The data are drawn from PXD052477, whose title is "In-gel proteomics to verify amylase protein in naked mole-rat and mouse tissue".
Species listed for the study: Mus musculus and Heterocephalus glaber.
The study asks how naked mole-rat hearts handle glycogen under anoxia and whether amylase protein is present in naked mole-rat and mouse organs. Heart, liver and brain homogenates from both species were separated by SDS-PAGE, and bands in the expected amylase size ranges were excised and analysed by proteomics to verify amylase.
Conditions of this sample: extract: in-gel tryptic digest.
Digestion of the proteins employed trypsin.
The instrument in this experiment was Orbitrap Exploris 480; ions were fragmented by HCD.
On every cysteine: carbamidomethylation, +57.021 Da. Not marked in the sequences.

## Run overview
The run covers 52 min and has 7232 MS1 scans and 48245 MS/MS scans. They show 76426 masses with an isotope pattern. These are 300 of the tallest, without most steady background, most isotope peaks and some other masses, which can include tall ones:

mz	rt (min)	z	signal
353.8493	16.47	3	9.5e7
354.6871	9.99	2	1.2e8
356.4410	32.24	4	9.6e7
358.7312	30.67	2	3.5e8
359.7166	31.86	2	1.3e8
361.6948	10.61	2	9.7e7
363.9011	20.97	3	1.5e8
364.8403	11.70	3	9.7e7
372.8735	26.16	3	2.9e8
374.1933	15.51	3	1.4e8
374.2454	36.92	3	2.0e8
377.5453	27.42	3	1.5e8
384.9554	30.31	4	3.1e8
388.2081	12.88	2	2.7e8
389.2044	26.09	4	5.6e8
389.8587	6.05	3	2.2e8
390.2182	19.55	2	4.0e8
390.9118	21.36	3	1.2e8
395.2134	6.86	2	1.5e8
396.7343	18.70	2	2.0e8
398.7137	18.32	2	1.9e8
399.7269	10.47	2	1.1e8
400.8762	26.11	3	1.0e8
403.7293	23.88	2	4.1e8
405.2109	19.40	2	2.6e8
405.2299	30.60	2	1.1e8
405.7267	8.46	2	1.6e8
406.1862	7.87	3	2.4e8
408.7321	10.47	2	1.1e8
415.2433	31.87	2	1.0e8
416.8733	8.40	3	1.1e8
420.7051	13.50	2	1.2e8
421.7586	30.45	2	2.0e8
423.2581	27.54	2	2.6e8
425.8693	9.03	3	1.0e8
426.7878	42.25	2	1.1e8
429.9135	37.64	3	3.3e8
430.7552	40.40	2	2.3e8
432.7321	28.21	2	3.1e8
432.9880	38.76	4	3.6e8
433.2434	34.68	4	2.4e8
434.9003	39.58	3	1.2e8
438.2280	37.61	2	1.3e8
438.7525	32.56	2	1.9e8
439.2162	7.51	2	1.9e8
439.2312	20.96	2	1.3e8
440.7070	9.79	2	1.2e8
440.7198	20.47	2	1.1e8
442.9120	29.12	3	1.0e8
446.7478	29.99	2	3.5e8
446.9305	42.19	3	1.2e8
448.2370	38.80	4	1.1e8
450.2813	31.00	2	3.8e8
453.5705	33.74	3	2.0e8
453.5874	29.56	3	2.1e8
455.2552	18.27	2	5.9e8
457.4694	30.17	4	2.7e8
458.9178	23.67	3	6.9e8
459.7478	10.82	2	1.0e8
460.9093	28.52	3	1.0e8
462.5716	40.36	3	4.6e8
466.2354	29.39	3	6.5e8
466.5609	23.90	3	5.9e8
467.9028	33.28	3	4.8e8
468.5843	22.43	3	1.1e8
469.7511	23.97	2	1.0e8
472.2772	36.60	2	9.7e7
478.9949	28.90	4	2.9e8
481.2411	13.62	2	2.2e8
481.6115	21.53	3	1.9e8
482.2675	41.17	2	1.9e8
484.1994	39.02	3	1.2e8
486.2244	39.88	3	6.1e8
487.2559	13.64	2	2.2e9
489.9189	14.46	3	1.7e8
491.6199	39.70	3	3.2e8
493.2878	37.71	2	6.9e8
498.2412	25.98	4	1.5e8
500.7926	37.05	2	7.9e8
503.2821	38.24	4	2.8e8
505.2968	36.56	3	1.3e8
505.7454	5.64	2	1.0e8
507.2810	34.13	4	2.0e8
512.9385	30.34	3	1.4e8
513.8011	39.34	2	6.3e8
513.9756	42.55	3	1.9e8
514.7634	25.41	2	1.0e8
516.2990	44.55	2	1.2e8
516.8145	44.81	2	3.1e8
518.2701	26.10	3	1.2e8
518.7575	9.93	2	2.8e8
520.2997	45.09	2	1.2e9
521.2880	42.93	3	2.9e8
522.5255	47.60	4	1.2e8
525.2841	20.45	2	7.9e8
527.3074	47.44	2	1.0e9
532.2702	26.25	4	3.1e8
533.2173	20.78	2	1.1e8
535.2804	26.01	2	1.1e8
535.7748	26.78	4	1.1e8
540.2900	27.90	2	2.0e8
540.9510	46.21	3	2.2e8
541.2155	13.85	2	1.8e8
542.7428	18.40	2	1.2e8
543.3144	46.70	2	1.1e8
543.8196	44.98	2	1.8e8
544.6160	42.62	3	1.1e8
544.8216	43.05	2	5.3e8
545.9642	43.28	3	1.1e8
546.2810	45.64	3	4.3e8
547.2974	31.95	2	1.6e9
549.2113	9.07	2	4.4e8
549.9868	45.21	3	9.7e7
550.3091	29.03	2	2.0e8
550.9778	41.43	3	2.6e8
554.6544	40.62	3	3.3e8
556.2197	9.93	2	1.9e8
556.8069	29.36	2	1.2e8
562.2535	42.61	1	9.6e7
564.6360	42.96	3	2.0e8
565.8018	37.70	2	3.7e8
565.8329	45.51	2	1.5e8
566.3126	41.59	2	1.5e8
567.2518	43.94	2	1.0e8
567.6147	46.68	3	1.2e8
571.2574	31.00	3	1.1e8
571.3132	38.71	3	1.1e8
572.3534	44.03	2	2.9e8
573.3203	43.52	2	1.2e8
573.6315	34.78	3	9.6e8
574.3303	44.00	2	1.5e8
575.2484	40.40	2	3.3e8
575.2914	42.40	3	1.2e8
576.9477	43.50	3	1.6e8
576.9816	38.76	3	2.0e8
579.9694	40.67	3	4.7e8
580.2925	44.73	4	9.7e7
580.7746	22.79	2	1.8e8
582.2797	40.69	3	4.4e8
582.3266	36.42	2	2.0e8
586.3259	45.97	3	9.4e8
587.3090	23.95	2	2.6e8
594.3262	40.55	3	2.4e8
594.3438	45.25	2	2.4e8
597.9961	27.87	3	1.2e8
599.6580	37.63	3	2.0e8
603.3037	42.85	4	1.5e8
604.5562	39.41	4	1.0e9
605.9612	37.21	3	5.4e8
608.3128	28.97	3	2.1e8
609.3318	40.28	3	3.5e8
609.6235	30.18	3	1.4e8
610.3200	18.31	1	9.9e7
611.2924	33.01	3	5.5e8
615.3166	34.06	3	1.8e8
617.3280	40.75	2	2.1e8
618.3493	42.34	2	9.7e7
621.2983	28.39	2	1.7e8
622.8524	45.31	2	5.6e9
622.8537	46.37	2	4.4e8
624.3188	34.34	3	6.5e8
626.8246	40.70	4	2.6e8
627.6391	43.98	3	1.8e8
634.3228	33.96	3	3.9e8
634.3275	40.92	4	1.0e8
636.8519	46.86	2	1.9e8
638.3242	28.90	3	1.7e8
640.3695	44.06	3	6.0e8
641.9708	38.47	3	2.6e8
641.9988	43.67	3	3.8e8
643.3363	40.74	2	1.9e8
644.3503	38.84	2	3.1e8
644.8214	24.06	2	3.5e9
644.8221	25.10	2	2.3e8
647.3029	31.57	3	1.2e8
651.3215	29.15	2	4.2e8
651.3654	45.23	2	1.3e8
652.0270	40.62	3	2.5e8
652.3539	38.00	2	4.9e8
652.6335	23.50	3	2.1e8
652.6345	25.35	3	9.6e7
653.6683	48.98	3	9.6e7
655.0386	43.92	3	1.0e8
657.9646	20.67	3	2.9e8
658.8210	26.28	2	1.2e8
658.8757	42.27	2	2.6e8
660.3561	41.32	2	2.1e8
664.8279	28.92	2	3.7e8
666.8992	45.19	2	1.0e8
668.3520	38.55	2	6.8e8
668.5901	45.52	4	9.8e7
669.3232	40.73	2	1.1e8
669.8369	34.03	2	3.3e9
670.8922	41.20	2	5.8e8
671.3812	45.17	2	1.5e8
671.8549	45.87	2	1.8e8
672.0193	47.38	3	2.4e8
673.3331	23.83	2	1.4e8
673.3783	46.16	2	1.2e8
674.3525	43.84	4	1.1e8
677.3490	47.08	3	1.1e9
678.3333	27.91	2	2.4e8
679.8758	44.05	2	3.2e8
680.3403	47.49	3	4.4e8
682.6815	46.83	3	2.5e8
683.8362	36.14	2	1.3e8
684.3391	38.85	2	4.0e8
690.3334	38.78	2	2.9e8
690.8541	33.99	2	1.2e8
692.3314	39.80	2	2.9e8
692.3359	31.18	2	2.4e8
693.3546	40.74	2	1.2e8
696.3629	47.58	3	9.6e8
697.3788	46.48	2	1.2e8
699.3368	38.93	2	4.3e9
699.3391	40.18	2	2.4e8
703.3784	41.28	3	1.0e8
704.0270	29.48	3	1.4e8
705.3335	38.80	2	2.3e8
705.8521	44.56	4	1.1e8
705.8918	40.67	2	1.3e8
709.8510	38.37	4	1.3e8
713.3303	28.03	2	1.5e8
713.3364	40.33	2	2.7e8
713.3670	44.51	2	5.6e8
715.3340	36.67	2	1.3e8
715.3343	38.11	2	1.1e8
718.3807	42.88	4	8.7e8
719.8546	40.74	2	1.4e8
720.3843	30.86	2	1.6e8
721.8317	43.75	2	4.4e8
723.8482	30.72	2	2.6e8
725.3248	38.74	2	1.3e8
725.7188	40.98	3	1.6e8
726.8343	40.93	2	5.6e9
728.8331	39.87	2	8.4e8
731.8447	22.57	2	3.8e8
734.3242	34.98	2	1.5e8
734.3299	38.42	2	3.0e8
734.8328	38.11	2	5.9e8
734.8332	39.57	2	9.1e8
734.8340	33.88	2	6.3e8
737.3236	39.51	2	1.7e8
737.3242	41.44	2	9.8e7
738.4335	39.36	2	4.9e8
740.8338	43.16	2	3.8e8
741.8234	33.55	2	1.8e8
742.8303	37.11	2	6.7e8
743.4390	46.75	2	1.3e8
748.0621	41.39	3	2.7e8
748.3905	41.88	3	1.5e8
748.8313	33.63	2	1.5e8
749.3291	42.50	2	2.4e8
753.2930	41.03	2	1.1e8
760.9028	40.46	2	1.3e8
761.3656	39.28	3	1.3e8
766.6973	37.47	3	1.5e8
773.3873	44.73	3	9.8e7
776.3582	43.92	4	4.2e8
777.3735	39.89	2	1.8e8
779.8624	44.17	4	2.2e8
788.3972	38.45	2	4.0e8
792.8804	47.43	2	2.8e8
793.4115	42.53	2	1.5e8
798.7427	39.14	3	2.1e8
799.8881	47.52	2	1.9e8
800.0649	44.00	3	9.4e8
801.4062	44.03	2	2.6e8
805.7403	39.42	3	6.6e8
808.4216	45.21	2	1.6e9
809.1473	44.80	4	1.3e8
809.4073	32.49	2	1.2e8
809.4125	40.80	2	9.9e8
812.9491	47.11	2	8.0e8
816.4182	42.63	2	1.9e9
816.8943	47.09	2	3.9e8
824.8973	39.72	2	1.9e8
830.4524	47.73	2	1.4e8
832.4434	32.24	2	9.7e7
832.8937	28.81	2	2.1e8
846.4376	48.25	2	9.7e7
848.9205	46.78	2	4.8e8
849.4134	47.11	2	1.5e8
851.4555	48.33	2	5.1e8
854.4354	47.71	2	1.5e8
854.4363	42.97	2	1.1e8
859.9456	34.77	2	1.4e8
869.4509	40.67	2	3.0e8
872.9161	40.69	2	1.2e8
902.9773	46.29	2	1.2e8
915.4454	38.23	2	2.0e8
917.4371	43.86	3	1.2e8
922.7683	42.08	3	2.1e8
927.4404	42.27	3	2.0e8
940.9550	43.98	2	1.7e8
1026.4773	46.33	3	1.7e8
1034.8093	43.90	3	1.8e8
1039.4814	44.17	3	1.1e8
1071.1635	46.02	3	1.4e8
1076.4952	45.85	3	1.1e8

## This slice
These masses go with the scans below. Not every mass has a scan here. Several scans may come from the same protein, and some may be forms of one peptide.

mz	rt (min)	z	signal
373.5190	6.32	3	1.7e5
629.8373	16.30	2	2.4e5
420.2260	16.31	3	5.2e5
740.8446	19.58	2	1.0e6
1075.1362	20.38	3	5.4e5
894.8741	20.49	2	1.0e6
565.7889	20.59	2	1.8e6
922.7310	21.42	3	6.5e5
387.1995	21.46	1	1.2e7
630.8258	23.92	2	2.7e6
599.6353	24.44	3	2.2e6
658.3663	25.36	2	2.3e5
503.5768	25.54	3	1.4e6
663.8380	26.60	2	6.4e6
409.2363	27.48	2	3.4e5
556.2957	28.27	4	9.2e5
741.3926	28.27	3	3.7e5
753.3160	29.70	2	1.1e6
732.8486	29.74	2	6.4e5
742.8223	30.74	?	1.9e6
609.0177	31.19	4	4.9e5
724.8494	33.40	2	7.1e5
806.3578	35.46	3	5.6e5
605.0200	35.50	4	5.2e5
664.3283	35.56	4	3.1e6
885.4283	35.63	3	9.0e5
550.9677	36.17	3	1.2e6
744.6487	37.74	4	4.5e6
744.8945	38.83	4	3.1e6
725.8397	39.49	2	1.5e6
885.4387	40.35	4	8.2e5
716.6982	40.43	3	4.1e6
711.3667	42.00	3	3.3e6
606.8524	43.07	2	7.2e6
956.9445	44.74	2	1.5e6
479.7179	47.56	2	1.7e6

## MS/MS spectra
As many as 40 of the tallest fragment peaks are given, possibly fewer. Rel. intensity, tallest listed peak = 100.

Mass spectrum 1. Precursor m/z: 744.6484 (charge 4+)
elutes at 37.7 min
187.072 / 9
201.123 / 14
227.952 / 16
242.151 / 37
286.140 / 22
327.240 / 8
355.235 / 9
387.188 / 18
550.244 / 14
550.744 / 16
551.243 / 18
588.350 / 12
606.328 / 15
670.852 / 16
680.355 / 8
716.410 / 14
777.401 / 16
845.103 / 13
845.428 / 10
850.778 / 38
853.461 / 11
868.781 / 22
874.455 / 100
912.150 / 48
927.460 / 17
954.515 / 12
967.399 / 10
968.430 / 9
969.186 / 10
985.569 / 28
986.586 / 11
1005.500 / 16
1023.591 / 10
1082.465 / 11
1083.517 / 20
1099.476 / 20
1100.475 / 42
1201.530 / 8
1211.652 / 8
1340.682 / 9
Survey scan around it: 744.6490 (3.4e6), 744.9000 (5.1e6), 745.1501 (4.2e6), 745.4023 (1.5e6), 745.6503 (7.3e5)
First choice: AGLLAGDRLVGVNGENVEKETHQQVVSR (probable)
Ions assigned: 588.350 [y5], 716.410 [y6], 853.461 [y7], 954.515 [y8], 1211.652 [y10], 606.328 [y10^2], 1340.682 [y11], 670.852 [y11^2], 777.401 [y13^2], 927.460 [y16^2], 1005.500 [y18^2], 850.778 [y23^3], 874.455 [y24^3], 912.150 [y25^3], 242.151 [b3], 355.235 [b4], 1023.591 [b11], 327.240 [a4], 187.072 [GE internal], 387.188 [EKE internal]

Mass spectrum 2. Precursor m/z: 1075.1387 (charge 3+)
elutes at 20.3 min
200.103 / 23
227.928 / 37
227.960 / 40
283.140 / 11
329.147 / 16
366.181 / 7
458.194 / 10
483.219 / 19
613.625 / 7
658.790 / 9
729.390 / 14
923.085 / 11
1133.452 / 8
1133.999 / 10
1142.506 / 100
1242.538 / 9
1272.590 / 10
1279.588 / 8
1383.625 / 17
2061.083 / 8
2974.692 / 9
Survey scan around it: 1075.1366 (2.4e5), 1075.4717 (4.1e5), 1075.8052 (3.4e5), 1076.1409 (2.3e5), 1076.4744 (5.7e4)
First choice: AQEEPGQAEPPAADESQTDGNENEPREAEK (possible)
Ions assigned: 729.390 [y6], 1272.590 [y11], 1142.506 [y21^2], 1242.538 [y23^2], 1383.625 [y26^2], 200.103 [b2], 329.147 [b3], 458.194 [b4], 1133.999 [y21-17^2], 283.140 [PGQ internal], 483.219 [PGQAE internal]

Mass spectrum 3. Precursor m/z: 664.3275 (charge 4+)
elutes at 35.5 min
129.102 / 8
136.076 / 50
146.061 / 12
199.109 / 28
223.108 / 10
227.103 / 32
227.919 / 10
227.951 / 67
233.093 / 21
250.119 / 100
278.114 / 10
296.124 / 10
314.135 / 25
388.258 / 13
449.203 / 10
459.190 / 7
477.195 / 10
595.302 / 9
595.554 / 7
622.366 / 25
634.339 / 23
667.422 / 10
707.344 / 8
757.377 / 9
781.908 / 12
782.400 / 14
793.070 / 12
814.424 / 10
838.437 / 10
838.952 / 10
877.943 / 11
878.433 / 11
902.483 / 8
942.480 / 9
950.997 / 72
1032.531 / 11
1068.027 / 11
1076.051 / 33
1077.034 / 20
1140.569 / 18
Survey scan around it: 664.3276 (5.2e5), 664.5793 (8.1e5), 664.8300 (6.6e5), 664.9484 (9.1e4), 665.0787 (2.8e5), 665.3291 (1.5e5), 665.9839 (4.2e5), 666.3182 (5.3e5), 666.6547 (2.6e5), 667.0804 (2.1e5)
First choice: NYPESYPQLPRDETVENPHLQK (probable)
Ions assigned: 388.258 [y3], 622.366 [y5], 781.908 [y13^2], 838.437 [y14^2], 902.483 [y15^2], 950.997 [y16^2], 634.339 [y16^3], 1032.531 [y17^2], 1076.051 [y18^2], 1140.569 [y19^2], 793.070 [y20^3], 278.114 [b2], 129.102 [y1-18], 942.480 [y16-17^2], 250.119 [a2], 199.109 [PE-28 internal], 227.103 [PE internal], 296.124 [PES-18 internal], 314.135 [PES internal], 136.076 [immonium Y]

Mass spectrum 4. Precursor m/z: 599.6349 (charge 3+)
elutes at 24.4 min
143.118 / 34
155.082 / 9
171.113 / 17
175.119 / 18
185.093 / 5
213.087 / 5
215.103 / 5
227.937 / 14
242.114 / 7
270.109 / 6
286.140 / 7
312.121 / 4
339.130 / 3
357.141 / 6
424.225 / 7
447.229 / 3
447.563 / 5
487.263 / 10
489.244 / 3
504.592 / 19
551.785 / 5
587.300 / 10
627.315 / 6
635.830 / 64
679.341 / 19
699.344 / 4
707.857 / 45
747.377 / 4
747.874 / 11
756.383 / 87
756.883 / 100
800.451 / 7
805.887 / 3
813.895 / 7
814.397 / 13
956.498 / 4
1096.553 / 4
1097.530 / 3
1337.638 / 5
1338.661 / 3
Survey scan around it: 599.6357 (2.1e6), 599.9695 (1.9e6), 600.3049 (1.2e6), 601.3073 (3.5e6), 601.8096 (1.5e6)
First choice: AVDPGSPAEASGLRAQDR (confident)
Ions assigned: 175.119 [y1], 489.244 [y4], 487.263 [y9^2], 551.785 [y10^2], 587.300 [y11^2], 635.830 [y12^2], 679.341 [y13^2], 707.857 [y14^2], 756.383 [y15^2], 504.592 [y15^3], 813.895 [y16^2], 171.113 [b2], 286.140 [b3], 956.498 [y9-17], 627.315 [y12-17^2], 699.344 [y14-17^2], 747.377 [y15-18^2], 747.874 [y15-17^2], 143.118 [a2], 155.082 [PG internal], 185.093 [SP internal], 213.087 [DP internal], 215.103 [VD internal], 242.114 [PGS internal], 270.109 [DPG internal], 357.141 [DPGS internal], 756.883 [y15^2 M+1], 814.397 [y16^2 M+1]

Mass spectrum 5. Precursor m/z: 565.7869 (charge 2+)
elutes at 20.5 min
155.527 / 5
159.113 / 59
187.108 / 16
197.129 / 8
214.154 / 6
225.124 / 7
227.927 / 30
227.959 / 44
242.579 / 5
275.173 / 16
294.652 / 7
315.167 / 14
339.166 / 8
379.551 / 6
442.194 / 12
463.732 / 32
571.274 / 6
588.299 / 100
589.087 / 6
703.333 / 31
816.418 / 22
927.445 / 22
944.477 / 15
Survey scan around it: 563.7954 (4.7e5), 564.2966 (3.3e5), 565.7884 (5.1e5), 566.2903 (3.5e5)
First choice: SVQIDPSEQK (confident)
Ions assigned: 275.173 [y2], 588.299 [y5], 294.652 [y5^2], 703.333 [y6], 816.418 [y7], 944.477 [y8], 187.108 [b2], 315.167 [b3], 571.274 [y5-17], 927.445 [y8-17], 463.732 [y8-18^2], 159.113 [a2], 442.194 [PSEQ internal]

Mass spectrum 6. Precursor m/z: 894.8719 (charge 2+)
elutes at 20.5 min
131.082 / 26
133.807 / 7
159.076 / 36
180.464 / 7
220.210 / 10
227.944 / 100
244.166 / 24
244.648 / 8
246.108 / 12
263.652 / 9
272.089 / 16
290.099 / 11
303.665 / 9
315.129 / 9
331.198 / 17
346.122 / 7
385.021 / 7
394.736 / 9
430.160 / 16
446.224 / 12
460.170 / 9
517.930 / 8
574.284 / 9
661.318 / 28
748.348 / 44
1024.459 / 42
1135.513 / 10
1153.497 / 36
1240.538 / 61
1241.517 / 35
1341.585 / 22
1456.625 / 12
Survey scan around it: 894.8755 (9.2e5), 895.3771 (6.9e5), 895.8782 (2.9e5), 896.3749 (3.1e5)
First choice: SASSDTSEEFSSQDSPK (confident)
Ions assigned: 244.166 [y2], 331.198 [y3], 446.224 [y4], 574.284 [y5], 661.318 [y6], 748.348 [y7], 1024.459 [y9], 1153.497 [y10], 1240.538 [y11], 1341.585 [y12], 1456.625 [y13], 159.076 [b2], 246.108 [b3], 315.129 [b4-18], 430.160 [b5-18], 131.082 [a2], 272.089 [SSD-18 internal], 290.099 [SSD internal]

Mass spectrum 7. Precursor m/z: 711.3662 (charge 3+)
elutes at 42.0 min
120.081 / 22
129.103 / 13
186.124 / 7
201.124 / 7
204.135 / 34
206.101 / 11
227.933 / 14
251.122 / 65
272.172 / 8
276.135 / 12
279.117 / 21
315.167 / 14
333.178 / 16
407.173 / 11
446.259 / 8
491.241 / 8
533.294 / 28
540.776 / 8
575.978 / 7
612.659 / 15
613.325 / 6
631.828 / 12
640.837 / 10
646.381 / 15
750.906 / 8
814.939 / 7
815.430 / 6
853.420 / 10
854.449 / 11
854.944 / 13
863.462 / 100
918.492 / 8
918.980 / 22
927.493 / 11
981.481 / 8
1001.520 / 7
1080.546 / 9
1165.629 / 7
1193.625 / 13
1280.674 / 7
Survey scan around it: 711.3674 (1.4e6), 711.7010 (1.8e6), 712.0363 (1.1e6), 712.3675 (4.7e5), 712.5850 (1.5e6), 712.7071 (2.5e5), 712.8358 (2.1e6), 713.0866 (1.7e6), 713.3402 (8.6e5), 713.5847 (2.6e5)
First choice: MFQPQNLREDQVLSLEGK (confident)
Ions assigned: 204.135 [y2], 333.178 [y3], 446.259 [y4], 533.294 [y5], 646.381 [y6], 750.906 [y13^2], 814.939 [y14^2], 863.462 [y15^2], 575.978 [y15^3], 927.493 [y16^2], 279.117 [b2], 407.173 [b3], 129.103 [y1-18], 186.124 [y2-18], 315.167 [y3-18], 854.944 [y15-17^2], 918.492 [y16-18^2], 918.980 [y16-17^2], 251.122 [a2], 201.124 [LS internal], 276.135 [FQ internal], 120.081 [immonium F]

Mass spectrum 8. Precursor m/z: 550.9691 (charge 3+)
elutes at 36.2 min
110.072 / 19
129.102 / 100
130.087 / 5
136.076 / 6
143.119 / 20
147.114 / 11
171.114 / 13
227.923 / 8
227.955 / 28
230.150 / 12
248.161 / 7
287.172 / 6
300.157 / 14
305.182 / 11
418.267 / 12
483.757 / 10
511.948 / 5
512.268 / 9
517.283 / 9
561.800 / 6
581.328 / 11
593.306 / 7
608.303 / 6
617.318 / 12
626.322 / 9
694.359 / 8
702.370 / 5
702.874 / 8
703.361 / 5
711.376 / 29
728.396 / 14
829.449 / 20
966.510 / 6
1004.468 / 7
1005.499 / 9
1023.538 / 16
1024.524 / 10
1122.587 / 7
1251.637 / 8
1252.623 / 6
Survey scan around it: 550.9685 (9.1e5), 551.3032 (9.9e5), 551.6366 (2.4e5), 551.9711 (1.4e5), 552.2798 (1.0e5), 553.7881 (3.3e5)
First choice: TKGIEVGHTFYLGTK (confident)
Ions assigned: 147.114 [y1], 248.161 [y2], 305.182 [y3], 418.267 [y4], 581.328 [y5], 728.396 [y6], 829.449 [y7], 966.510 [y8], 483.757 [y8^2], 1023.538 [y9], 512.268 [y9^2], 1122.587 [y10], 561.800 [y10^2], 1251.637 [y11], 626.322 [y11^2], 711.376 [y13^2], 517.283 [y14^3], 230.150 [b2], 287.172 [b3], 617.318 [b11^2], 702.370 [b13^2], 129.102 [y1-18], 130.087 [y1-17], 143.119 [GI-28 internal], 171.114 [GI internal], 300.157 [GIE internal], 110.072 [immonium H], 136.076 [immonium Y], 702.874 [b13^2 M+1]

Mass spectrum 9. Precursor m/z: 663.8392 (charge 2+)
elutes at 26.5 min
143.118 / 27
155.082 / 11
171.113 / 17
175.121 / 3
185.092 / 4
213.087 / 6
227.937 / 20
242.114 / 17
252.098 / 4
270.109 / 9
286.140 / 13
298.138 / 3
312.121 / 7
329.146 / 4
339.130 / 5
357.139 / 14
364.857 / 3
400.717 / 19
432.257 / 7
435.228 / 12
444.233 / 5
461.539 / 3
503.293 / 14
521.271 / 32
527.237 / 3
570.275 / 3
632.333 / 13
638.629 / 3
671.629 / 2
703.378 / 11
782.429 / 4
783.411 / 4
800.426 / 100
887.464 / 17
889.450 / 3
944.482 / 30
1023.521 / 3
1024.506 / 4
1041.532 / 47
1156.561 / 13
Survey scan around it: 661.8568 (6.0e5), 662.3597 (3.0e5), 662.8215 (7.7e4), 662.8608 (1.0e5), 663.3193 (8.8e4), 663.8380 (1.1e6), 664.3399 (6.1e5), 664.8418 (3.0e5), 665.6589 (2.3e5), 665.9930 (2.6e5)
Compared with scan 4, this peptide measures about 470.22 Da lighter. The peaks in common include scan 4's b2, b3 and y1. Shifted by that mass, divided by the ion's charge: that scan's y12^2 to 400.717 (y8^2 here), y13^2 to 444.233 (y9^2 here), y15^2 to 521.271 (y11^2 here).
First choice: AVDPGSPAEASGLR (confident)
Ions assigned: 175.121 [y1], 432.257 [y4], 503.293 [y5], 632.333 [y6], 703.378 [y7], 800.426 [y8], 400.717 [y8^2], 887.464 [y9], 444.233 [y9^2], 944.482 [y10], 1041.532 [y11], 521.271 [y11^2], 1156.561 [y12], 171.113 [b2], 286.140 [b3], 435.228 [y9-18^2], 1023.521 [y11-18], 1024.506 [y11-17], 570.275 [y12-17^2], 143.118 [a2], 155.082 [PG internal], 185.092 [SP internal], 213.087 [DP internal], 242.114 [PGS internal], 270.109 [DPG internal], 298.138 [PAE internal], 357.139 [DPGS internal]

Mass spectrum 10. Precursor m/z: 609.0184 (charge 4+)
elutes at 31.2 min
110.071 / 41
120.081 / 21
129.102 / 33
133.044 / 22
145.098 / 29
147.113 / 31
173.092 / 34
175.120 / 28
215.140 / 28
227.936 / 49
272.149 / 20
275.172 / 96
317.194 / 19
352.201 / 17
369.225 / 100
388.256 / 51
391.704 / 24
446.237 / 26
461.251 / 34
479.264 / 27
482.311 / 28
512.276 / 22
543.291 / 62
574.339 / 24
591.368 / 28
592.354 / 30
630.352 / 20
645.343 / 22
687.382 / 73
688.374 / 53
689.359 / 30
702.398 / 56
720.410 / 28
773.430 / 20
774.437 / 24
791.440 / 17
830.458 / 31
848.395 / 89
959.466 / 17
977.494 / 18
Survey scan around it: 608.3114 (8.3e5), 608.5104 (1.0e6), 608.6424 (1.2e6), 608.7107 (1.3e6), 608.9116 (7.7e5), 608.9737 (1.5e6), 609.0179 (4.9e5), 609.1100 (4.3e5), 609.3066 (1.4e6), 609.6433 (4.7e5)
First choice: GREFYM[+15.9949]KDM[+15.9949]YTFDSSPEAAR (possible)
Ions assigned: 175.120 [y1], 317.194 [y3], 446.237 [y4], 543.291 [y5], 272.149 [y5^2], 120.081 [immonium F]

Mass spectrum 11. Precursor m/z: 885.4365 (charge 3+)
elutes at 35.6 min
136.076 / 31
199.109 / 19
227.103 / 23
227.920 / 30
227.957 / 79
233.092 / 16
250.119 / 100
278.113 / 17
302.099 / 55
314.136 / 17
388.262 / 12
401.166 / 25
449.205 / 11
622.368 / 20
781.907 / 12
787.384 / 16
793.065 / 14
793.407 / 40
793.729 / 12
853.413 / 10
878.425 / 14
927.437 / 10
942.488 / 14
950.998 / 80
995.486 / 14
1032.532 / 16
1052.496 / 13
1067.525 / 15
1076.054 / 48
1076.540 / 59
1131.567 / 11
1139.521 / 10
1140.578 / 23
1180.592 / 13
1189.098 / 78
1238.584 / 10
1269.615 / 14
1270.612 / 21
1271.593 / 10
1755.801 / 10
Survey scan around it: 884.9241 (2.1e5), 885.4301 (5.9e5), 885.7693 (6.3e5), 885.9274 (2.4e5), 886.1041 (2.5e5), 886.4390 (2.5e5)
Same neutral mass as scan 3, at another charge and at about the same time. Recurring here: scan 3's y3, y5, y13^2, y16^2, y17^2, y18^2, y19^2 and y20^3.
First choice: NYPESYPQLPRDETVENPHLQK (probable)
Ions assigned: 388.262 [y3], 622.368 [y5], 781.907 [y13^2], 950.998 [y16^2], 1032.532 [y17^2], 1076.054 [y18^2], 1140.578 [y19^2], 1189.098 [y20^2], 793.065 [y20^3], 1270.612 [y21^2], 278.113 [b2], 942.488 [y16-17^2], 1067.525 [y18-17^2], 1131.567 [y19-18^2], 1180.592 [y20-17^2], 250.119 [a2], 199.109 [PE-28 internal], 227.103 [PE internal], 314.136 [PES internal], 136.076 [immonium Y]

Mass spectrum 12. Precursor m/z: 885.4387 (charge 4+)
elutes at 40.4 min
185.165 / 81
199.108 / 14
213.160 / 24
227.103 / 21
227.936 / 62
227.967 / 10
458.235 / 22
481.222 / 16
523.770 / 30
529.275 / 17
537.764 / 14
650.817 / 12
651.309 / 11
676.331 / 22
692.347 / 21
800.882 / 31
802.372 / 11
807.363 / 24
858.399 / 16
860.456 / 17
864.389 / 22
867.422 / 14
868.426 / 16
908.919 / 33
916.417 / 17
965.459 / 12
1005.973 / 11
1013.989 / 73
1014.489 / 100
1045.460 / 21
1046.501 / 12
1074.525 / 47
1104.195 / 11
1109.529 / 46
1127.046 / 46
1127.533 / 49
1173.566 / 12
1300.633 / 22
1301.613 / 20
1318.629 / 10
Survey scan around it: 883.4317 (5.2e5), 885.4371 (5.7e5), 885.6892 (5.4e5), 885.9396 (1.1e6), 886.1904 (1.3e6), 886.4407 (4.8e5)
First choice: VIPSQEHLDGPLPEPLTN[+0.9840]GEIQKENSGEAPGER (probable)
Ions assigned: 458.235 [y4], 529.275 [y5], 802.372 [y8], 916.417 [y9], 1045.460 [y10], 1173.566 [y11], 1301.613 [y12], 651.309 [y12^2], 800.882 [y15^2], 858.399 [y16^2], 908.919 [y17^2], 965.459 [y18^2], 1013.989 [y19^2], 676.331 [y19^3], 1127.046 [y21^2], 1109.529 [y31^3], 213.160 [b2], 185.165 [a2], 199.108 [PE-28 internal], 227.103 [PE internal], 1014.489 [y19^2 M+1]

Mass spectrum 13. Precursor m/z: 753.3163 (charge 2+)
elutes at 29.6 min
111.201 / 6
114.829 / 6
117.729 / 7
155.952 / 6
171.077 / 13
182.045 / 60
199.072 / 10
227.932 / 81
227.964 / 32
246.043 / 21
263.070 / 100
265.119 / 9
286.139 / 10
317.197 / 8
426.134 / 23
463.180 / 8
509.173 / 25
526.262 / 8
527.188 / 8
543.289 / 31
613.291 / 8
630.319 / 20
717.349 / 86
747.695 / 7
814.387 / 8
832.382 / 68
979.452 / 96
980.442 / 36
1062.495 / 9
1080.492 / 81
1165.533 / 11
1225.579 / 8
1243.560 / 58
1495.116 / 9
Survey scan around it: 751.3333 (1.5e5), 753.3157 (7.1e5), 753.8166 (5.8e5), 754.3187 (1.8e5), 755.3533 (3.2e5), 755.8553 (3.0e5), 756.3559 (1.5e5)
First choice: DM[+15.9949]YTFDSSPEAAR (confident)
Ions assigned: 317.197 [y3], 543.289 [y5], 630.319 [y6], 717.349 [y7], 832.382 [y8], 979.452 [y9], 1080.492 [y10], 1243.560 [y11], 263.070 [b2], 426.134 [b3], 527.188 [b4], 526.262 [y5-17], 613.291 [y6-17], 1062.495 [y10-18], 199.072 [b2-64], 463.180 [b4-64], 509.173 [b4-18], 265.119 [YT internal]

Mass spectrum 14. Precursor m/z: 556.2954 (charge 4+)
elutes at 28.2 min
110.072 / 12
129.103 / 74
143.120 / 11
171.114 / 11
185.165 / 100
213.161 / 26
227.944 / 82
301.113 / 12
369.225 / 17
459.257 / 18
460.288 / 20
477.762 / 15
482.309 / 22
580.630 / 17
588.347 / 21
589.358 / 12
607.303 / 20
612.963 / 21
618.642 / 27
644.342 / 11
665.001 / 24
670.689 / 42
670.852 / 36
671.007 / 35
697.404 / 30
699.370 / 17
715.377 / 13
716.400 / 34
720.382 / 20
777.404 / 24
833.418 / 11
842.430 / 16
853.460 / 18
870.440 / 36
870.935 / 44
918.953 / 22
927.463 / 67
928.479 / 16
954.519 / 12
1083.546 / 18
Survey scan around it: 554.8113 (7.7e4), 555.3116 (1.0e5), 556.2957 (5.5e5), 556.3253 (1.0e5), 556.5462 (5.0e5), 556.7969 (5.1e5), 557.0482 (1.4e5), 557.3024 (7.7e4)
Relative to scan 1, this peptide measures about 753.41 Da lighter. Recurring here: that scan's y5, y6, y7, y8, y11^2, y13^2 and y16^2.
First choice: LVGVNGENVEKETHQQVVSR (confident)
Ions assigned: 460.288 [y4], 588.347 [y5], 716.400 [y6], 853.460 [y7], 954.519 [y8], 477.762 [y8^2], 1083.546 [y9], 670.852 [y11^2], 720.382 [y12^2], 777.404 [y13^2], 870.440 [y15^2], 580.630 [y15^3], 927.463 [y16^2], 618.642 [y16^3], 213.161 [b2], 699.370 [y6-17], 833.418 [y14-17^2], 918.953 [y16-17^2], 185.165 [a2], 301.113 [NGE internal], 110.072 [immonium H], 870.935 [y15^2 M+1]

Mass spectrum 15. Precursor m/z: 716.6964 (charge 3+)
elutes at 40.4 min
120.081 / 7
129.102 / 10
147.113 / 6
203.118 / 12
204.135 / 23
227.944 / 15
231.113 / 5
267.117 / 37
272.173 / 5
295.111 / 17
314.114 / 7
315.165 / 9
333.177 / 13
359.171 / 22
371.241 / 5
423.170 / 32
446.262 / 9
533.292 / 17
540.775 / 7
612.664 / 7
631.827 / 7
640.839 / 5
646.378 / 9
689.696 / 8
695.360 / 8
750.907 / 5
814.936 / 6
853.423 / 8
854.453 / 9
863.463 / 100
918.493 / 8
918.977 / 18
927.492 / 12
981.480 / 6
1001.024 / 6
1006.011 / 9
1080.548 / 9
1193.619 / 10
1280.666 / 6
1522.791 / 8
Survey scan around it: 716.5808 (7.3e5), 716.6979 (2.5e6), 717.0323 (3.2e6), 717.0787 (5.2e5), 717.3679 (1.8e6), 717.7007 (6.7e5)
Compared with scan 7, the neutral mass is about 15.99 Da heavier. The peaks in common include scan 7's y3, y4, y5, y6, y13^2, y14^2, y15^2 and y16^2. Shifted by that mass: scan 7's b2 to 295.111, b3 to 423.170.
First choice: M[+15.9949]FQPQNLREDQVLSLEGK (confident)
Ions assigned: 147.113 [y1], 204.135 [y2], 333.177 [y3], 446.262 [y4], 533.292 [y5], 646.378 [y6], 750.907 [y13^2], 814.936 [y14^2], 863.463 [y15^2], 927.492 [y16^2], 1001.024 [y17^2], 295.111 [b2], 423.170 [b3], 129.102 [y1-18], 315.165 [y3-18], 854.453 [y15-18^2], 918.493 [y16-18^2], 918.977 [y16-17^2], 231.113 [b2-64], 359.171 [b3-64], 267.117 [a2], 695.360 [precursor-64^3], 120.081 [immonium F]

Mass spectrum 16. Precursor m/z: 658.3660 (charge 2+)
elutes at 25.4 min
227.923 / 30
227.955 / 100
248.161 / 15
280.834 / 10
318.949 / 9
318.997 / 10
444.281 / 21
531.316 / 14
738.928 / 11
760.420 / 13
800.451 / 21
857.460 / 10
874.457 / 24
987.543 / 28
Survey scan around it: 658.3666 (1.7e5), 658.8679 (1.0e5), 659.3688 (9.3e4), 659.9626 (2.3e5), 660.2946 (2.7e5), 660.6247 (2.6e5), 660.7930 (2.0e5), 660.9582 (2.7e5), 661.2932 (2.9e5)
First choice: ISQLNTQSPVTK (confident)
Ions assigned: 248.161 [y2], 444.281 [y4], 531.316 [y5], 760.420 [y7], 874.457 [y8], 987.543 [y9]

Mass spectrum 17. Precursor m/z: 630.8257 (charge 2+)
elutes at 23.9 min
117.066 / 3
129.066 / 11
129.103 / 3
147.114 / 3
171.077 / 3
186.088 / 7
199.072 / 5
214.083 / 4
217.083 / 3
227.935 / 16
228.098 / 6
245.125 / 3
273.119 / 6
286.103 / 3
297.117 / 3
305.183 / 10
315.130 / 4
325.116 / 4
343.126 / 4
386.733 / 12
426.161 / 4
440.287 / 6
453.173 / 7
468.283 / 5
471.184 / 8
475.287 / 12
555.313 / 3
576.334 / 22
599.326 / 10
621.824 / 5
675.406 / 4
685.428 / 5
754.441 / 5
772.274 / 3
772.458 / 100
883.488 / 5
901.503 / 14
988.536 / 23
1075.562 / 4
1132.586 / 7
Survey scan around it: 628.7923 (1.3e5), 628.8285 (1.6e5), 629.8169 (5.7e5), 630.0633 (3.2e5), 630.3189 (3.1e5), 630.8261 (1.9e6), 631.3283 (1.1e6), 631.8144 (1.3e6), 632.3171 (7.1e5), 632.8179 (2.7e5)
First choice: unknown

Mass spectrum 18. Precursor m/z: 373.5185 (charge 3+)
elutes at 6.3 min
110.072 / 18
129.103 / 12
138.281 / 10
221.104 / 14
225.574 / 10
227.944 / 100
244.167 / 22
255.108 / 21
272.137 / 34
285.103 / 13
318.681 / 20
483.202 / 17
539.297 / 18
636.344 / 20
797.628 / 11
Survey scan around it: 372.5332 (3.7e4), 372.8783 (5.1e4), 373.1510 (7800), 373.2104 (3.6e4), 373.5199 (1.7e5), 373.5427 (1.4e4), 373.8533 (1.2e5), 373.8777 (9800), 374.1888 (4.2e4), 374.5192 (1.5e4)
First choice: M[+15.9949]HPTPASHPK (probable)
Ions assigned: 244.167 [y2], 539.297 [y5], 636.344 [y6], 318.681 [y6^2], 285.103 [b2], 483.202 [b4], 129.103 [y1-18], 221.104 [b2-64], 110.072 [immonium H]

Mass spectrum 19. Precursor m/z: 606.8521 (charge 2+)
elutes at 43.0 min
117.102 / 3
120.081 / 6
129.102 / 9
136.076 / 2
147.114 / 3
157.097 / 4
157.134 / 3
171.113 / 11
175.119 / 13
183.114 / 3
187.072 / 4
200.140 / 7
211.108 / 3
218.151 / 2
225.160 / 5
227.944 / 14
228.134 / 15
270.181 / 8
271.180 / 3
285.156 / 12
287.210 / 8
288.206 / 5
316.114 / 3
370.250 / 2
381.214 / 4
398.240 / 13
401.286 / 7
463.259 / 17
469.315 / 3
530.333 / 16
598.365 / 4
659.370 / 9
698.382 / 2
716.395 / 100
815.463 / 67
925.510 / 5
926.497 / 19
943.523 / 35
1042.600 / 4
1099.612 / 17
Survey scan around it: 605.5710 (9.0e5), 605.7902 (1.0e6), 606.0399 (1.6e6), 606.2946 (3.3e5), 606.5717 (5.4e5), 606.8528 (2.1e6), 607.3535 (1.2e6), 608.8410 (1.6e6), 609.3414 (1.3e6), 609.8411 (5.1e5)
First choice: LGVQVGEELLR (confident)
Ions assigned: 175.119 [y1], 288.206 [y2], 401.286 [y3], 530.333 [y4], 659.370 [y5], 716.395 [y6], 815.463 [y7], 943.523 [y8], 1042.600 [y9], 1099.612 [y10], 171.113 [b2], 270.181 [b3], 398.240 [b4], 925.510 [b9], 271.180 [y2-17], 698.382 [y6-18], 926.497 [y8-17], 463.259 [y8-18^2], 381.214 [b4-17], 129.102 [GV-28 internal], 157.097 [GV internal], 187.072 [GE internal], 200.140 [VQ-28 internal], 228.134 [VQ internal], 285.156 [GVQ internal], 316.114 [GEE internal]

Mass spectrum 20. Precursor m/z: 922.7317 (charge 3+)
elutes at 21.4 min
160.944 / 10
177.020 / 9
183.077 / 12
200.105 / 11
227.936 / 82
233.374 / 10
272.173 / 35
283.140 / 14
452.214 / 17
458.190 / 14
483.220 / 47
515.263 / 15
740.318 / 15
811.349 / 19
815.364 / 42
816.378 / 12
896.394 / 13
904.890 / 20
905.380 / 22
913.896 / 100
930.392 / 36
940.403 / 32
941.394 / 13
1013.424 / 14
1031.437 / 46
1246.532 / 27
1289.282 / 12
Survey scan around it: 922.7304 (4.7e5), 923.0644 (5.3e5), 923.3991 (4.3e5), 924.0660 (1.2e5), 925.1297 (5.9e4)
First choice: AQEEPGQAEPPAADESQTDGNENEPR (probable)
Ions assigned: 272.173 [y2], 515.263 [y4], 815.364 [y7], 930.392 [y8], 1031.437 [y9], 1246.532 [y11], 913.896 [y17^2], 200.105 [b2], 458.190 [b4], 740.318 [b7], 811.349 [b8], 940.403 [b9], 1013.424 [y9-18], 904.890 [y17-18^2], 905.380 [y17-17^2], 183.077 [b2-17], 283.140 [PGQ internal], 452.214 [PPAAD internal], 483.220 [PGQAE internal]

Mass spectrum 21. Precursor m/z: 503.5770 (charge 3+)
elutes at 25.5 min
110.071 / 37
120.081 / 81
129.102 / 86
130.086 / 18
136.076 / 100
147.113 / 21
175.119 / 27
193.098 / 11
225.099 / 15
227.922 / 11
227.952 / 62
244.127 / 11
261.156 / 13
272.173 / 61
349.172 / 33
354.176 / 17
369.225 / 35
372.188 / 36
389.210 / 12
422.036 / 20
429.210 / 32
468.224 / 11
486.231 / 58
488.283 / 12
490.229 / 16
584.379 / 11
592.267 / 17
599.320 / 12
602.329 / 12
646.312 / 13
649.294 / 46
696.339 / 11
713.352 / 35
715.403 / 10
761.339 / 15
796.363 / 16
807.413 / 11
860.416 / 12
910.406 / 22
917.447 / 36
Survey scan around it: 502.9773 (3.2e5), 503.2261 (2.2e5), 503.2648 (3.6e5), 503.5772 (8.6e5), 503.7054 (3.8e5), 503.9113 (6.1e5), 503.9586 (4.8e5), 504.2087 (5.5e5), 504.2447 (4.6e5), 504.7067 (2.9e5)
First choice: KGAN[+0.9840]GYGFNLHSDK (probable)
Ions assigned: 147.113 [y1], 349.172 [y3], 486.231 [y4], 599.320 [y5], 713.352 [y6], 917.447 [y8], 372.188 [b4], 429.210 [b5], 592.267 [b6], 649.294 [b7], 796.363 [b8], 910.406 [b9], 129.102 [y1-18], 130.086 [y1-17], 244.127 [y2-18], 468.224 [y4-18], 120.081 [b3-18^2], 354.176 [b4-18], 225.099 [HS internal], 110.071 [immonium H], 136.076 [immonium Y]

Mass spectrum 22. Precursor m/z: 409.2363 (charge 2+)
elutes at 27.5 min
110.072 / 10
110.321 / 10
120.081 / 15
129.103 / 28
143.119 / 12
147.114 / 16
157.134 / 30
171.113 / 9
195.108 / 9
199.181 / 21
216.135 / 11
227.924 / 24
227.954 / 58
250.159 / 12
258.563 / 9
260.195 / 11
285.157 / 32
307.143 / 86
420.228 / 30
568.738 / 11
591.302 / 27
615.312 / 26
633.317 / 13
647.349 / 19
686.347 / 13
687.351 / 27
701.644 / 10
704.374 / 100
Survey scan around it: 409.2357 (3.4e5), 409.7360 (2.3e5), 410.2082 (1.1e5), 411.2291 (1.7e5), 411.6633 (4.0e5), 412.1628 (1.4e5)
First choice: LGNLICK (probable)
Ions assigned: 147.114 [y1], 307.143 [y2], 420.228 [y3], 647.349 [y5], 704.374 [y6], 171.113 [b2], 285.157 [b3], 129.103 [y1-18], 687.351 [y6-17], 143.119 [a2]

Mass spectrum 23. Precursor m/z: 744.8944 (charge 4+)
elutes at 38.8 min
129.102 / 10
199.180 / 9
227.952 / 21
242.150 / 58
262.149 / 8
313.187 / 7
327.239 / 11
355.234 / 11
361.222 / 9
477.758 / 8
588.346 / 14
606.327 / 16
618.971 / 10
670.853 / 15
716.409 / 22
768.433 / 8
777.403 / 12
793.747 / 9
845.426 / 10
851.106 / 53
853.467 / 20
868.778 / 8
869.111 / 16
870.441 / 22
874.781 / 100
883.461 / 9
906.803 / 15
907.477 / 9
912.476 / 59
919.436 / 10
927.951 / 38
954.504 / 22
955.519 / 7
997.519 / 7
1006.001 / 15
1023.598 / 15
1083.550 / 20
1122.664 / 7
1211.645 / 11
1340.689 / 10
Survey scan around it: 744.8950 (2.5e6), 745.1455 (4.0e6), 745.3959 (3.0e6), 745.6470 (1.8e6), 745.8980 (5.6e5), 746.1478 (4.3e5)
Compared with scan 1, the neutral mass is about 0.98 Da heavier. Shared peaks include scan 1's y6, y7, y8, y10, y10^2, y11, y11^2 and y13^2. Moved by the same mass, divided by the ion's charge: scan 1's y16^2 to 927.951, y18^2 to 1006.001, y23^3 to 851.106, y24^3 to 874.781, y25^3 to 912.476.
First choice: AGLLAGDRLVGVN[+0.9840]GENVEKETHQQVVSR (confident)
Ions assigned: 262.149 [y2], 361.222 [y3], 588.346 [y5], 716.409 [y6], 853.467 [y7], 954.504 [y8], 477.758 [y8^2], 1083.550 [y9], 1211.645 [y10], 606.327 [y10^2], 1340.689 [y11], 670.853 [y11^2], 777.403 [y13^2], 870.441 [y15^2], 927.951 [y16^2], 618.971 [y16^3], 1006.001 [y18^2], 793.747 [y21^3], 851.106 [y23^3], 874.781 [y24^3], 912.476 [y25^3], 242.150 [b3], 355.234 [b4], 1023.598 [b11], 1122.664 [b12], 883.461 [b18^2], 919.436 [y16-17^2], 327.239 [a4]

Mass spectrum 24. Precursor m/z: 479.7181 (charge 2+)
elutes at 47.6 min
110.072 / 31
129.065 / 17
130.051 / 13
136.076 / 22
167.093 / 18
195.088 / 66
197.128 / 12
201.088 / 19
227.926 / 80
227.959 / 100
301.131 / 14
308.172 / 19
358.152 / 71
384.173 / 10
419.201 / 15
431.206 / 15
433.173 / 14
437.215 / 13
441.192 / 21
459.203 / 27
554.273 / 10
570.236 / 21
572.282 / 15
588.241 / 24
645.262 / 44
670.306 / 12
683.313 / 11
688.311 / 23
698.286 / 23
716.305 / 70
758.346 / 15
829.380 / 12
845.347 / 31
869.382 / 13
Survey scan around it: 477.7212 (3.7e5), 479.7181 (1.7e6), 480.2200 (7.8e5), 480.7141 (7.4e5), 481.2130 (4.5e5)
First choice: unknown

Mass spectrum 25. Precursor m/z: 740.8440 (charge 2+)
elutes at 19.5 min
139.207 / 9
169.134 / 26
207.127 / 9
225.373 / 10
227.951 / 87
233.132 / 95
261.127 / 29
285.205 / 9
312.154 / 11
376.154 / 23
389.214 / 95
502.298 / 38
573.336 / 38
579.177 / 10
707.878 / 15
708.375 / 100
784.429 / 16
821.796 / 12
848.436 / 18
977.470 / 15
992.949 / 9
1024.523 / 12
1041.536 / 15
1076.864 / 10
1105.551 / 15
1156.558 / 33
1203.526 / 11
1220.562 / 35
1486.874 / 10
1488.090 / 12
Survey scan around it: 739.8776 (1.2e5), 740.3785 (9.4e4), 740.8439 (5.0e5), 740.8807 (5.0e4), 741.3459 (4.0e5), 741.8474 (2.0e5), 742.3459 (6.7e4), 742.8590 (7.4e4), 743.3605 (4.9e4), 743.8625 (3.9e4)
First choice: M[+15.9949]IDQEM[+15.9949]QAIGGQK (confident)
Ions assigned: 389.214 [y4], 502.298 [y5], 573.336 [y6], 848.436 [y8], 977.470 [y9], 1220.562 [y11], 261.127 [b2], 376.154 [b3], 784.429 [y8-64], 1041.536 [y10-64], 1156.558 [y11-64], 1203.526 [y11-17], 312.154 [b3-64], 233.132 [a2]

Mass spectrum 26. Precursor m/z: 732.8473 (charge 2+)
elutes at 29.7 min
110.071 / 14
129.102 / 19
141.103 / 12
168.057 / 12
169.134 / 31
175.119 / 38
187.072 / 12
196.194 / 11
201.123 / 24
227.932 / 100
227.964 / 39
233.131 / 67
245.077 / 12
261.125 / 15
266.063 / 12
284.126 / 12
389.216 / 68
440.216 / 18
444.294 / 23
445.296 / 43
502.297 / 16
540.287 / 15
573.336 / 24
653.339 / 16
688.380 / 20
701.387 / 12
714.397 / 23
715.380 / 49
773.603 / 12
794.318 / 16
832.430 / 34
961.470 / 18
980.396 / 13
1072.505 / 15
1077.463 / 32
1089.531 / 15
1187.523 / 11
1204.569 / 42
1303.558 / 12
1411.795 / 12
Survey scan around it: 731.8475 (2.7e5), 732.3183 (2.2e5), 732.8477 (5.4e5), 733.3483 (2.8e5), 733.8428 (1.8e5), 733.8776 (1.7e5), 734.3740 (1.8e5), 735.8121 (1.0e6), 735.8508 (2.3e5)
Against scan 25, this peptide measures about 15.99 Da lighter. The peaks in common include that scan's b2, y4, y5 and y6. Shifted by that mass: scan 25's y8 to 832.430, y9 to 961.470, y11 to 1204.569.
First choice: M[+15.9949]IDQEMQAIGGQK (confident)
Ions assigned: 389.216 [y4], 502.297 [y5], 573.336 [y6], 701.387 [y7], 832.430 [y8], 961.470 [y9], 1089.531 [y10], 1204.569 [y11], 261.125 [b2], 129.102 [y1-18], 1072.505 [y10-17], 1187.523 [y11-17], 233.131 [a2]

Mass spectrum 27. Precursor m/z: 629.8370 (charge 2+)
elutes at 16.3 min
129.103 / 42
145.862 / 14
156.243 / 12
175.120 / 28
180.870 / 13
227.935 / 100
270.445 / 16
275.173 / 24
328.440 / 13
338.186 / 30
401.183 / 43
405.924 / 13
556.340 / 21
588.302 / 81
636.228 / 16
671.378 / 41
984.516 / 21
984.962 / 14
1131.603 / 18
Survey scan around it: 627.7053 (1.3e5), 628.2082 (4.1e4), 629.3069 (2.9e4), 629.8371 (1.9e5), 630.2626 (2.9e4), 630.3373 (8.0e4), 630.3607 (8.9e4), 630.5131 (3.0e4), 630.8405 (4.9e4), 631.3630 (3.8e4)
First choice: KSVQIDPSEQK (probable)
Ions assigned: 275.173 [y2], 588.302 [y5], 556.340 [b5], 671.378 [b6], 984.516 [b9], 129.103 [y1-18]

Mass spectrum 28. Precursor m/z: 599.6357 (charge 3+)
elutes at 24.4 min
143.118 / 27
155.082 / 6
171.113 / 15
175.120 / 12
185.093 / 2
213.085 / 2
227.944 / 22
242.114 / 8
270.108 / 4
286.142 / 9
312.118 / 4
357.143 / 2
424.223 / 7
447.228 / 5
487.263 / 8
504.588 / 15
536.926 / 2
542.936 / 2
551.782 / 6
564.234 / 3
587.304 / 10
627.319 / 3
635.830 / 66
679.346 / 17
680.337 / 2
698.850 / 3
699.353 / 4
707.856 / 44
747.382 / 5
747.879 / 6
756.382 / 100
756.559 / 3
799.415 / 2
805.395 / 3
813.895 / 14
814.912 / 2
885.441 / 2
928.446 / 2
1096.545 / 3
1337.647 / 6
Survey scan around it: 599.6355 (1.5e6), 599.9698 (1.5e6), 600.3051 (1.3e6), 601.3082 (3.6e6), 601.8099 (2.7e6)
Same precursor as scan 4 and at about the same time. Recurring here: scan 4's y10^2, y11^2, y12^2, y13^2, y14^2, y15^2, y15^3 and y16^2.
First choice: AVDPGSPAEASGLRAQDR (confident)
Ions assigned: 175.120 [y1], 487.263 [y9^2], 551.782 [y10^2], 587.304 [y11^2], 635.830 [y12^2], 679.346 [y13^2], 707.856 [y14^2], 756.382 [y15^2], 504.588 [y15^3], 813.895 [y16^2], 542.936 [y16^3], 171.113 [b2], 286.142 [b3], 627.319 [y12-17^2], 698.850 [y14-18^2], 747.382 [y15-18^2], 143.118 [a2], 155.082 [PG internal], 185.093 [SP internal], 242.114 [PGS internal], 270.108 [DPG internal], 357.143 [DPGS internal], 699.353 [y14-18^2 M+1], 747.879 [y15-18^2 M+1]

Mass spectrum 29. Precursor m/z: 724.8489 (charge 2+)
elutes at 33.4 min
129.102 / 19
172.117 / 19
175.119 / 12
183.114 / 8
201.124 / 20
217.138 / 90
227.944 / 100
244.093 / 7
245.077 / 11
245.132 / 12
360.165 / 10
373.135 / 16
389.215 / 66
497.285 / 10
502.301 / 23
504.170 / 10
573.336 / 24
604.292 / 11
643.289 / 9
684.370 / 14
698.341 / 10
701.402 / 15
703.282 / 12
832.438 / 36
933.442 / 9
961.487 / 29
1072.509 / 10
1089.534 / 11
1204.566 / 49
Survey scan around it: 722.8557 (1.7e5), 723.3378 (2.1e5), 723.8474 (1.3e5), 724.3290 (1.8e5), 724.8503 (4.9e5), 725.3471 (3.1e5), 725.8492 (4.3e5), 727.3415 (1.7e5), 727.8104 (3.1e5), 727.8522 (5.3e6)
Compared with scan 26, the neutral mass is about 16.00 Da lighter. The peaks in common include scan 26's y4, y5, y6, y7, y8, y9, y10 and y11. Moved by the same mass: that scan's b2 to 245.132.
First choice: MIDQEMQAIGGQK (confident)
Ions assigned: 389.215 [y4], 502.301 [y5], 573.336 [y6], 701.402 [y7], 832.438 [y8], 961.487 [y9], 1089.534 [y10], 1204.566 [y11], 245.132 [b2], 360.165 [b3], 129.102 [y1-18], 684.370 [y7-17], 1072.509 [y10-17], 217.138 [a2], 244.093 [DQ internal], 373.135 [DQE internal]

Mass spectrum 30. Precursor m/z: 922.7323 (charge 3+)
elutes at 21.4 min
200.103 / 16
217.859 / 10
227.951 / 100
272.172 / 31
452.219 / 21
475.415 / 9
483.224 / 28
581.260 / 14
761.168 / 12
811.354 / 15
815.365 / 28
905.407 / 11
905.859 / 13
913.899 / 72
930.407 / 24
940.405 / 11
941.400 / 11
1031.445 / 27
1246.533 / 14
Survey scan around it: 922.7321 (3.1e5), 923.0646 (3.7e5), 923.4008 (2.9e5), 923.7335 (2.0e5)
Same precursor as scan 20 and at about the same time. The peaks in common include scan 20's b8, b9, y2, y7, y8, y9, y11 and y17^2.
First choice: AQEEPGQAEPPAADESQTDGNENEPR (probable)
Ions assigned: 272.172 [y2], 815.365 [y7], 930.407 [y8], 1031.445 [y9], 1246.533 [y11], 913.899 [y17^2], 200.103 [b2], 811.354 [b8], 940.405 [b9], 452.219 [PPAAD internal], 483.224 [PGQAE internal], 581.260 [PPAADE internal], 941.400 [b9 M+1]

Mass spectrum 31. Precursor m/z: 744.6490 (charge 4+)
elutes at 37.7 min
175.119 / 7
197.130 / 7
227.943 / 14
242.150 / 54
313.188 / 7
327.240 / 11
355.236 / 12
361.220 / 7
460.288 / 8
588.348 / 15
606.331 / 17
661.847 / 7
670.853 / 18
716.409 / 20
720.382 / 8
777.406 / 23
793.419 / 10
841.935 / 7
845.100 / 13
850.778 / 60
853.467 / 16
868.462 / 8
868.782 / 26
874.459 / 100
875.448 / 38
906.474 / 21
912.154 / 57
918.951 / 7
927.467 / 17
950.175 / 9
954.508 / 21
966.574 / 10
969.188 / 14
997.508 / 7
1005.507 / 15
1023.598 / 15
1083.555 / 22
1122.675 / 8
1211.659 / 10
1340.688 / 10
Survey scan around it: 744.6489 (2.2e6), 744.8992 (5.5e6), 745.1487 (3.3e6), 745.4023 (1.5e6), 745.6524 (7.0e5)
Same precursor as scan 1 and at about the same time. Shared peaks include that scan's y11, y11^2, y13^2, y16^2, y18^2, y23^3, y24^3 and y25^3.
First choice: AGLLAGDRLVGVNGENVEKETHQQVVSR (confident)
Ions assigned: 175.119 [y1], 361.220 [y3], 460.288 [y4], 588.348 [y5], 716.409 [y6], 853.467 [y7], 954.508 [y8], 1083.555 [y9], 1211.659 [y10], 606.331 [y10^2], 1340.688 [y11], 670.853 [y11^2], 720.382 [y12^2], 777.406 [y13^2], 841.935 [y14^2], 927.467 [y16^2], 1005.507 [y18^2], 793.419 [y21^3], 850.778 [y23^3], 874.459 [y24^3], 912.154 [y25^3], 242.150 [b3], 355.236 [b4], 966.574 [b10], 1023.598 [b11], 1122.675 [b12], 661.847 [y11-18^2], 918.951 [y16-17^2], 327.240 [a4]

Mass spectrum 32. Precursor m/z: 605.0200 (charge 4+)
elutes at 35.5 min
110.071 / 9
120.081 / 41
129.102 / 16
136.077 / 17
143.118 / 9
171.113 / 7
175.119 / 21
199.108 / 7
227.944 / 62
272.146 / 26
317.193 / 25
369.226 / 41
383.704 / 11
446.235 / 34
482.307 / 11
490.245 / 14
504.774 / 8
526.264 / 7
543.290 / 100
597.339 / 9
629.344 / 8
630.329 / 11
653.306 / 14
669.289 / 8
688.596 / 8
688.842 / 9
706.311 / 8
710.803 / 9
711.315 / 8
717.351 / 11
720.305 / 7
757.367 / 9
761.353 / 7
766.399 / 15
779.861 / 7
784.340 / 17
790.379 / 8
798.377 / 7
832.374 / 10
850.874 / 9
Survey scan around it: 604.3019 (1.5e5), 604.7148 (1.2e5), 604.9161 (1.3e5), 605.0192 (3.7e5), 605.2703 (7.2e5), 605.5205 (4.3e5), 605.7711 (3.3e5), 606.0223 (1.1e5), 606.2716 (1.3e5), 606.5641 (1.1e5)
Relative to scan 13, this peptide measures about 911.43 Da heavier. The peaks in common include scan 13's y3, y5, y6, y7 and y8.
First choice: GREFYMKDM[+15.9949]YTFDSSPEAAR (probable); alternatively GREFYM[+15.9949]KDMYTFDSSPEAAR (unlikely)
The peaks do not settle the modification site.
Ions assigned, taking the likeliest candidate: 175.119 [y1], 317.193 [y3], 446.235 [y4], 543.290 [y5], 272.146 [y5^2], 630.329 [y6], 717.351 [y7], 832.374 [y8], 490.245 [b4], 653.306 [b5], 784.340 [b6], 669.289 [b10^2], 850.874 [b13^2], 526.264 [y5-17], 710.803 [b11-18^2], 120.081 [immonium F], 136.077 [immonium Y]

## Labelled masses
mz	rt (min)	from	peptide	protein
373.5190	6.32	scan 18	M[+15.9949]HPTPASHPK	Synrg
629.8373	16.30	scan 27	KSVQIDPSEQK	Anks1b
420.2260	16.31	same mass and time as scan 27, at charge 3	KSVQIDPSEQK	Anks1b
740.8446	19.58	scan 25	M[+15.9949]IDQEM[+15.9949]QAIGGQK	Pars2
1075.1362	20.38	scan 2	AQEEPGQAEPPAADESQTDGNENEPREAEK (uncertain)	SLC9A3R1, if the peptide is right
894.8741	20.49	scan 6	SASSDTSEEFSSQDSPK	SLC9A3R1
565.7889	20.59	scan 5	SVQIDPSEQK	Anks1b
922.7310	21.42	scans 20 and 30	AQEEPGQAEPPAADESQTDGNENEPR	SLC9A3R1
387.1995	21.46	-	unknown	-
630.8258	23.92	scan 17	unknown	-
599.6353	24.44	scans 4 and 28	AVDPGSPAEASGLRAQDR	SLC9A3R1
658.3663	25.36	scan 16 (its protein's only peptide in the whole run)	ISQLNTQSPVTK	Pyroxd2 (rests on one peptide)
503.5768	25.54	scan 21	KGAN[+0.9840]GYGFNLHSDK	SLC9A3R1
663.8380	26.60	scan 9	AVDPGSPAEASGLR	SLC9A3R1
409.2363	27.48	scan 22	LGNLICK	Pars2
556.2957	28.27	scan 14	LVGVNGENVEKETHQQVVSR	SLC9A3R1
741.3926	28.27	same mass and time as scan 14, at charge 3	LVGVNGENVEKETHQQVVSR	SLC9A3R1
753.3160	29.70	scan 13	DM[+15.9949]YTFDSSPEAAR	Pars2
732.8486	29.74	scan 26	M[+15.9949]IDQEMQAIGGQK	Pars2
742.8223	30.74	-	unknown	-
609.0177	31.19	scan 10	GREFYM[+15.9949]KDM[+15.9949]YTFDSSPEAAR (uncertain)	Pars2, if the peptide is right
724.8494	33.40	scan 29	MIDQEMQAIGGQK	Pars2
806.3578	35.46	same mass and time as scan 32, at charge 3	GREFYMKDM[+15.9949]YTFDSSPEAAR (site uncertain)	Pars2
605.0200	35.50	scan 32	GREFYMKDM[+15.9949]YTFDSSPEAAR (site uncertain)	Pars2
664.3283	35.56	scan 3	NYPESYPQLPRDETVENPHLQK	Scai
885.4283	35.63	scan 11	NYPESYPQLPRDETVENPHLQK	Scai
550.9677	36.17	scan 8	TKGIEVGHTFYLGTK	Pars2
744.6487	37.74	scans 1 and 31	AGLLAGDRLVGVNGENVEKETHQQVVSR	SLC9A3R1
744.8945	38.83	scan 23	AGLLAGDRLVGVN[+0.9840]GENVEKETHQQVVSR	SLC9A3R1
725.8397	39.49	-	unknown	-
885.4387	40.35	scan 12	VIPSQEHLDGPLPEPLTN[+0.9840]GEIQKENSGEAPGER	SLC9A3R1
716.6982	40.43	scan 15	M[+15.9949]FQPQNLREDQVLSLEGK	Pars2
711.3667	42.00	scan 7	MFQPQNLREDQVLSLEGK	Pars2
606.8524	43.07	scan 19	LGVQVGEELLR	SLC9A3R1
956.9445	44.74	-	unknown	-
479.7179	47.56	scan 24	unknown	-

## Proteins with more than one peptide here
- Scans 1, 4, 6, 9, 12, 14, 19, 20, 21, 23, 28, 30 and 31: 9 peptides of Na(+)/H(+) exchange regulatory cofactor NHE-RF (SLC9A3R1, A0A0P6JC50, Heterocephalus glaber). These scans cover residues 51-78, 102-138, 159-172, 181-198, 244-276 and 288-304 of its 358 residues. Scan 2 may belong here too.
- Scans 5 and 27: 2 peptides of Ankyrin repeat and sterile alpha motif domain-containing protein 1B (Anks1b, Q8BIZ1, Mus musculus). These scans cover residues 1221-1231 of its 1259 residues.
- Scans 7, 8, 13, 15, 22, 25, 26, 29 and 32: 6 peptides of Probable proline--tRNA ligase, mitochondrial (Pars2, G5BXH3, Heterocephalus glaber). These scans cover residues 45-69, 104-116, 201-220 and 302-316 of its 475 residues. Scan 10 may belong here too.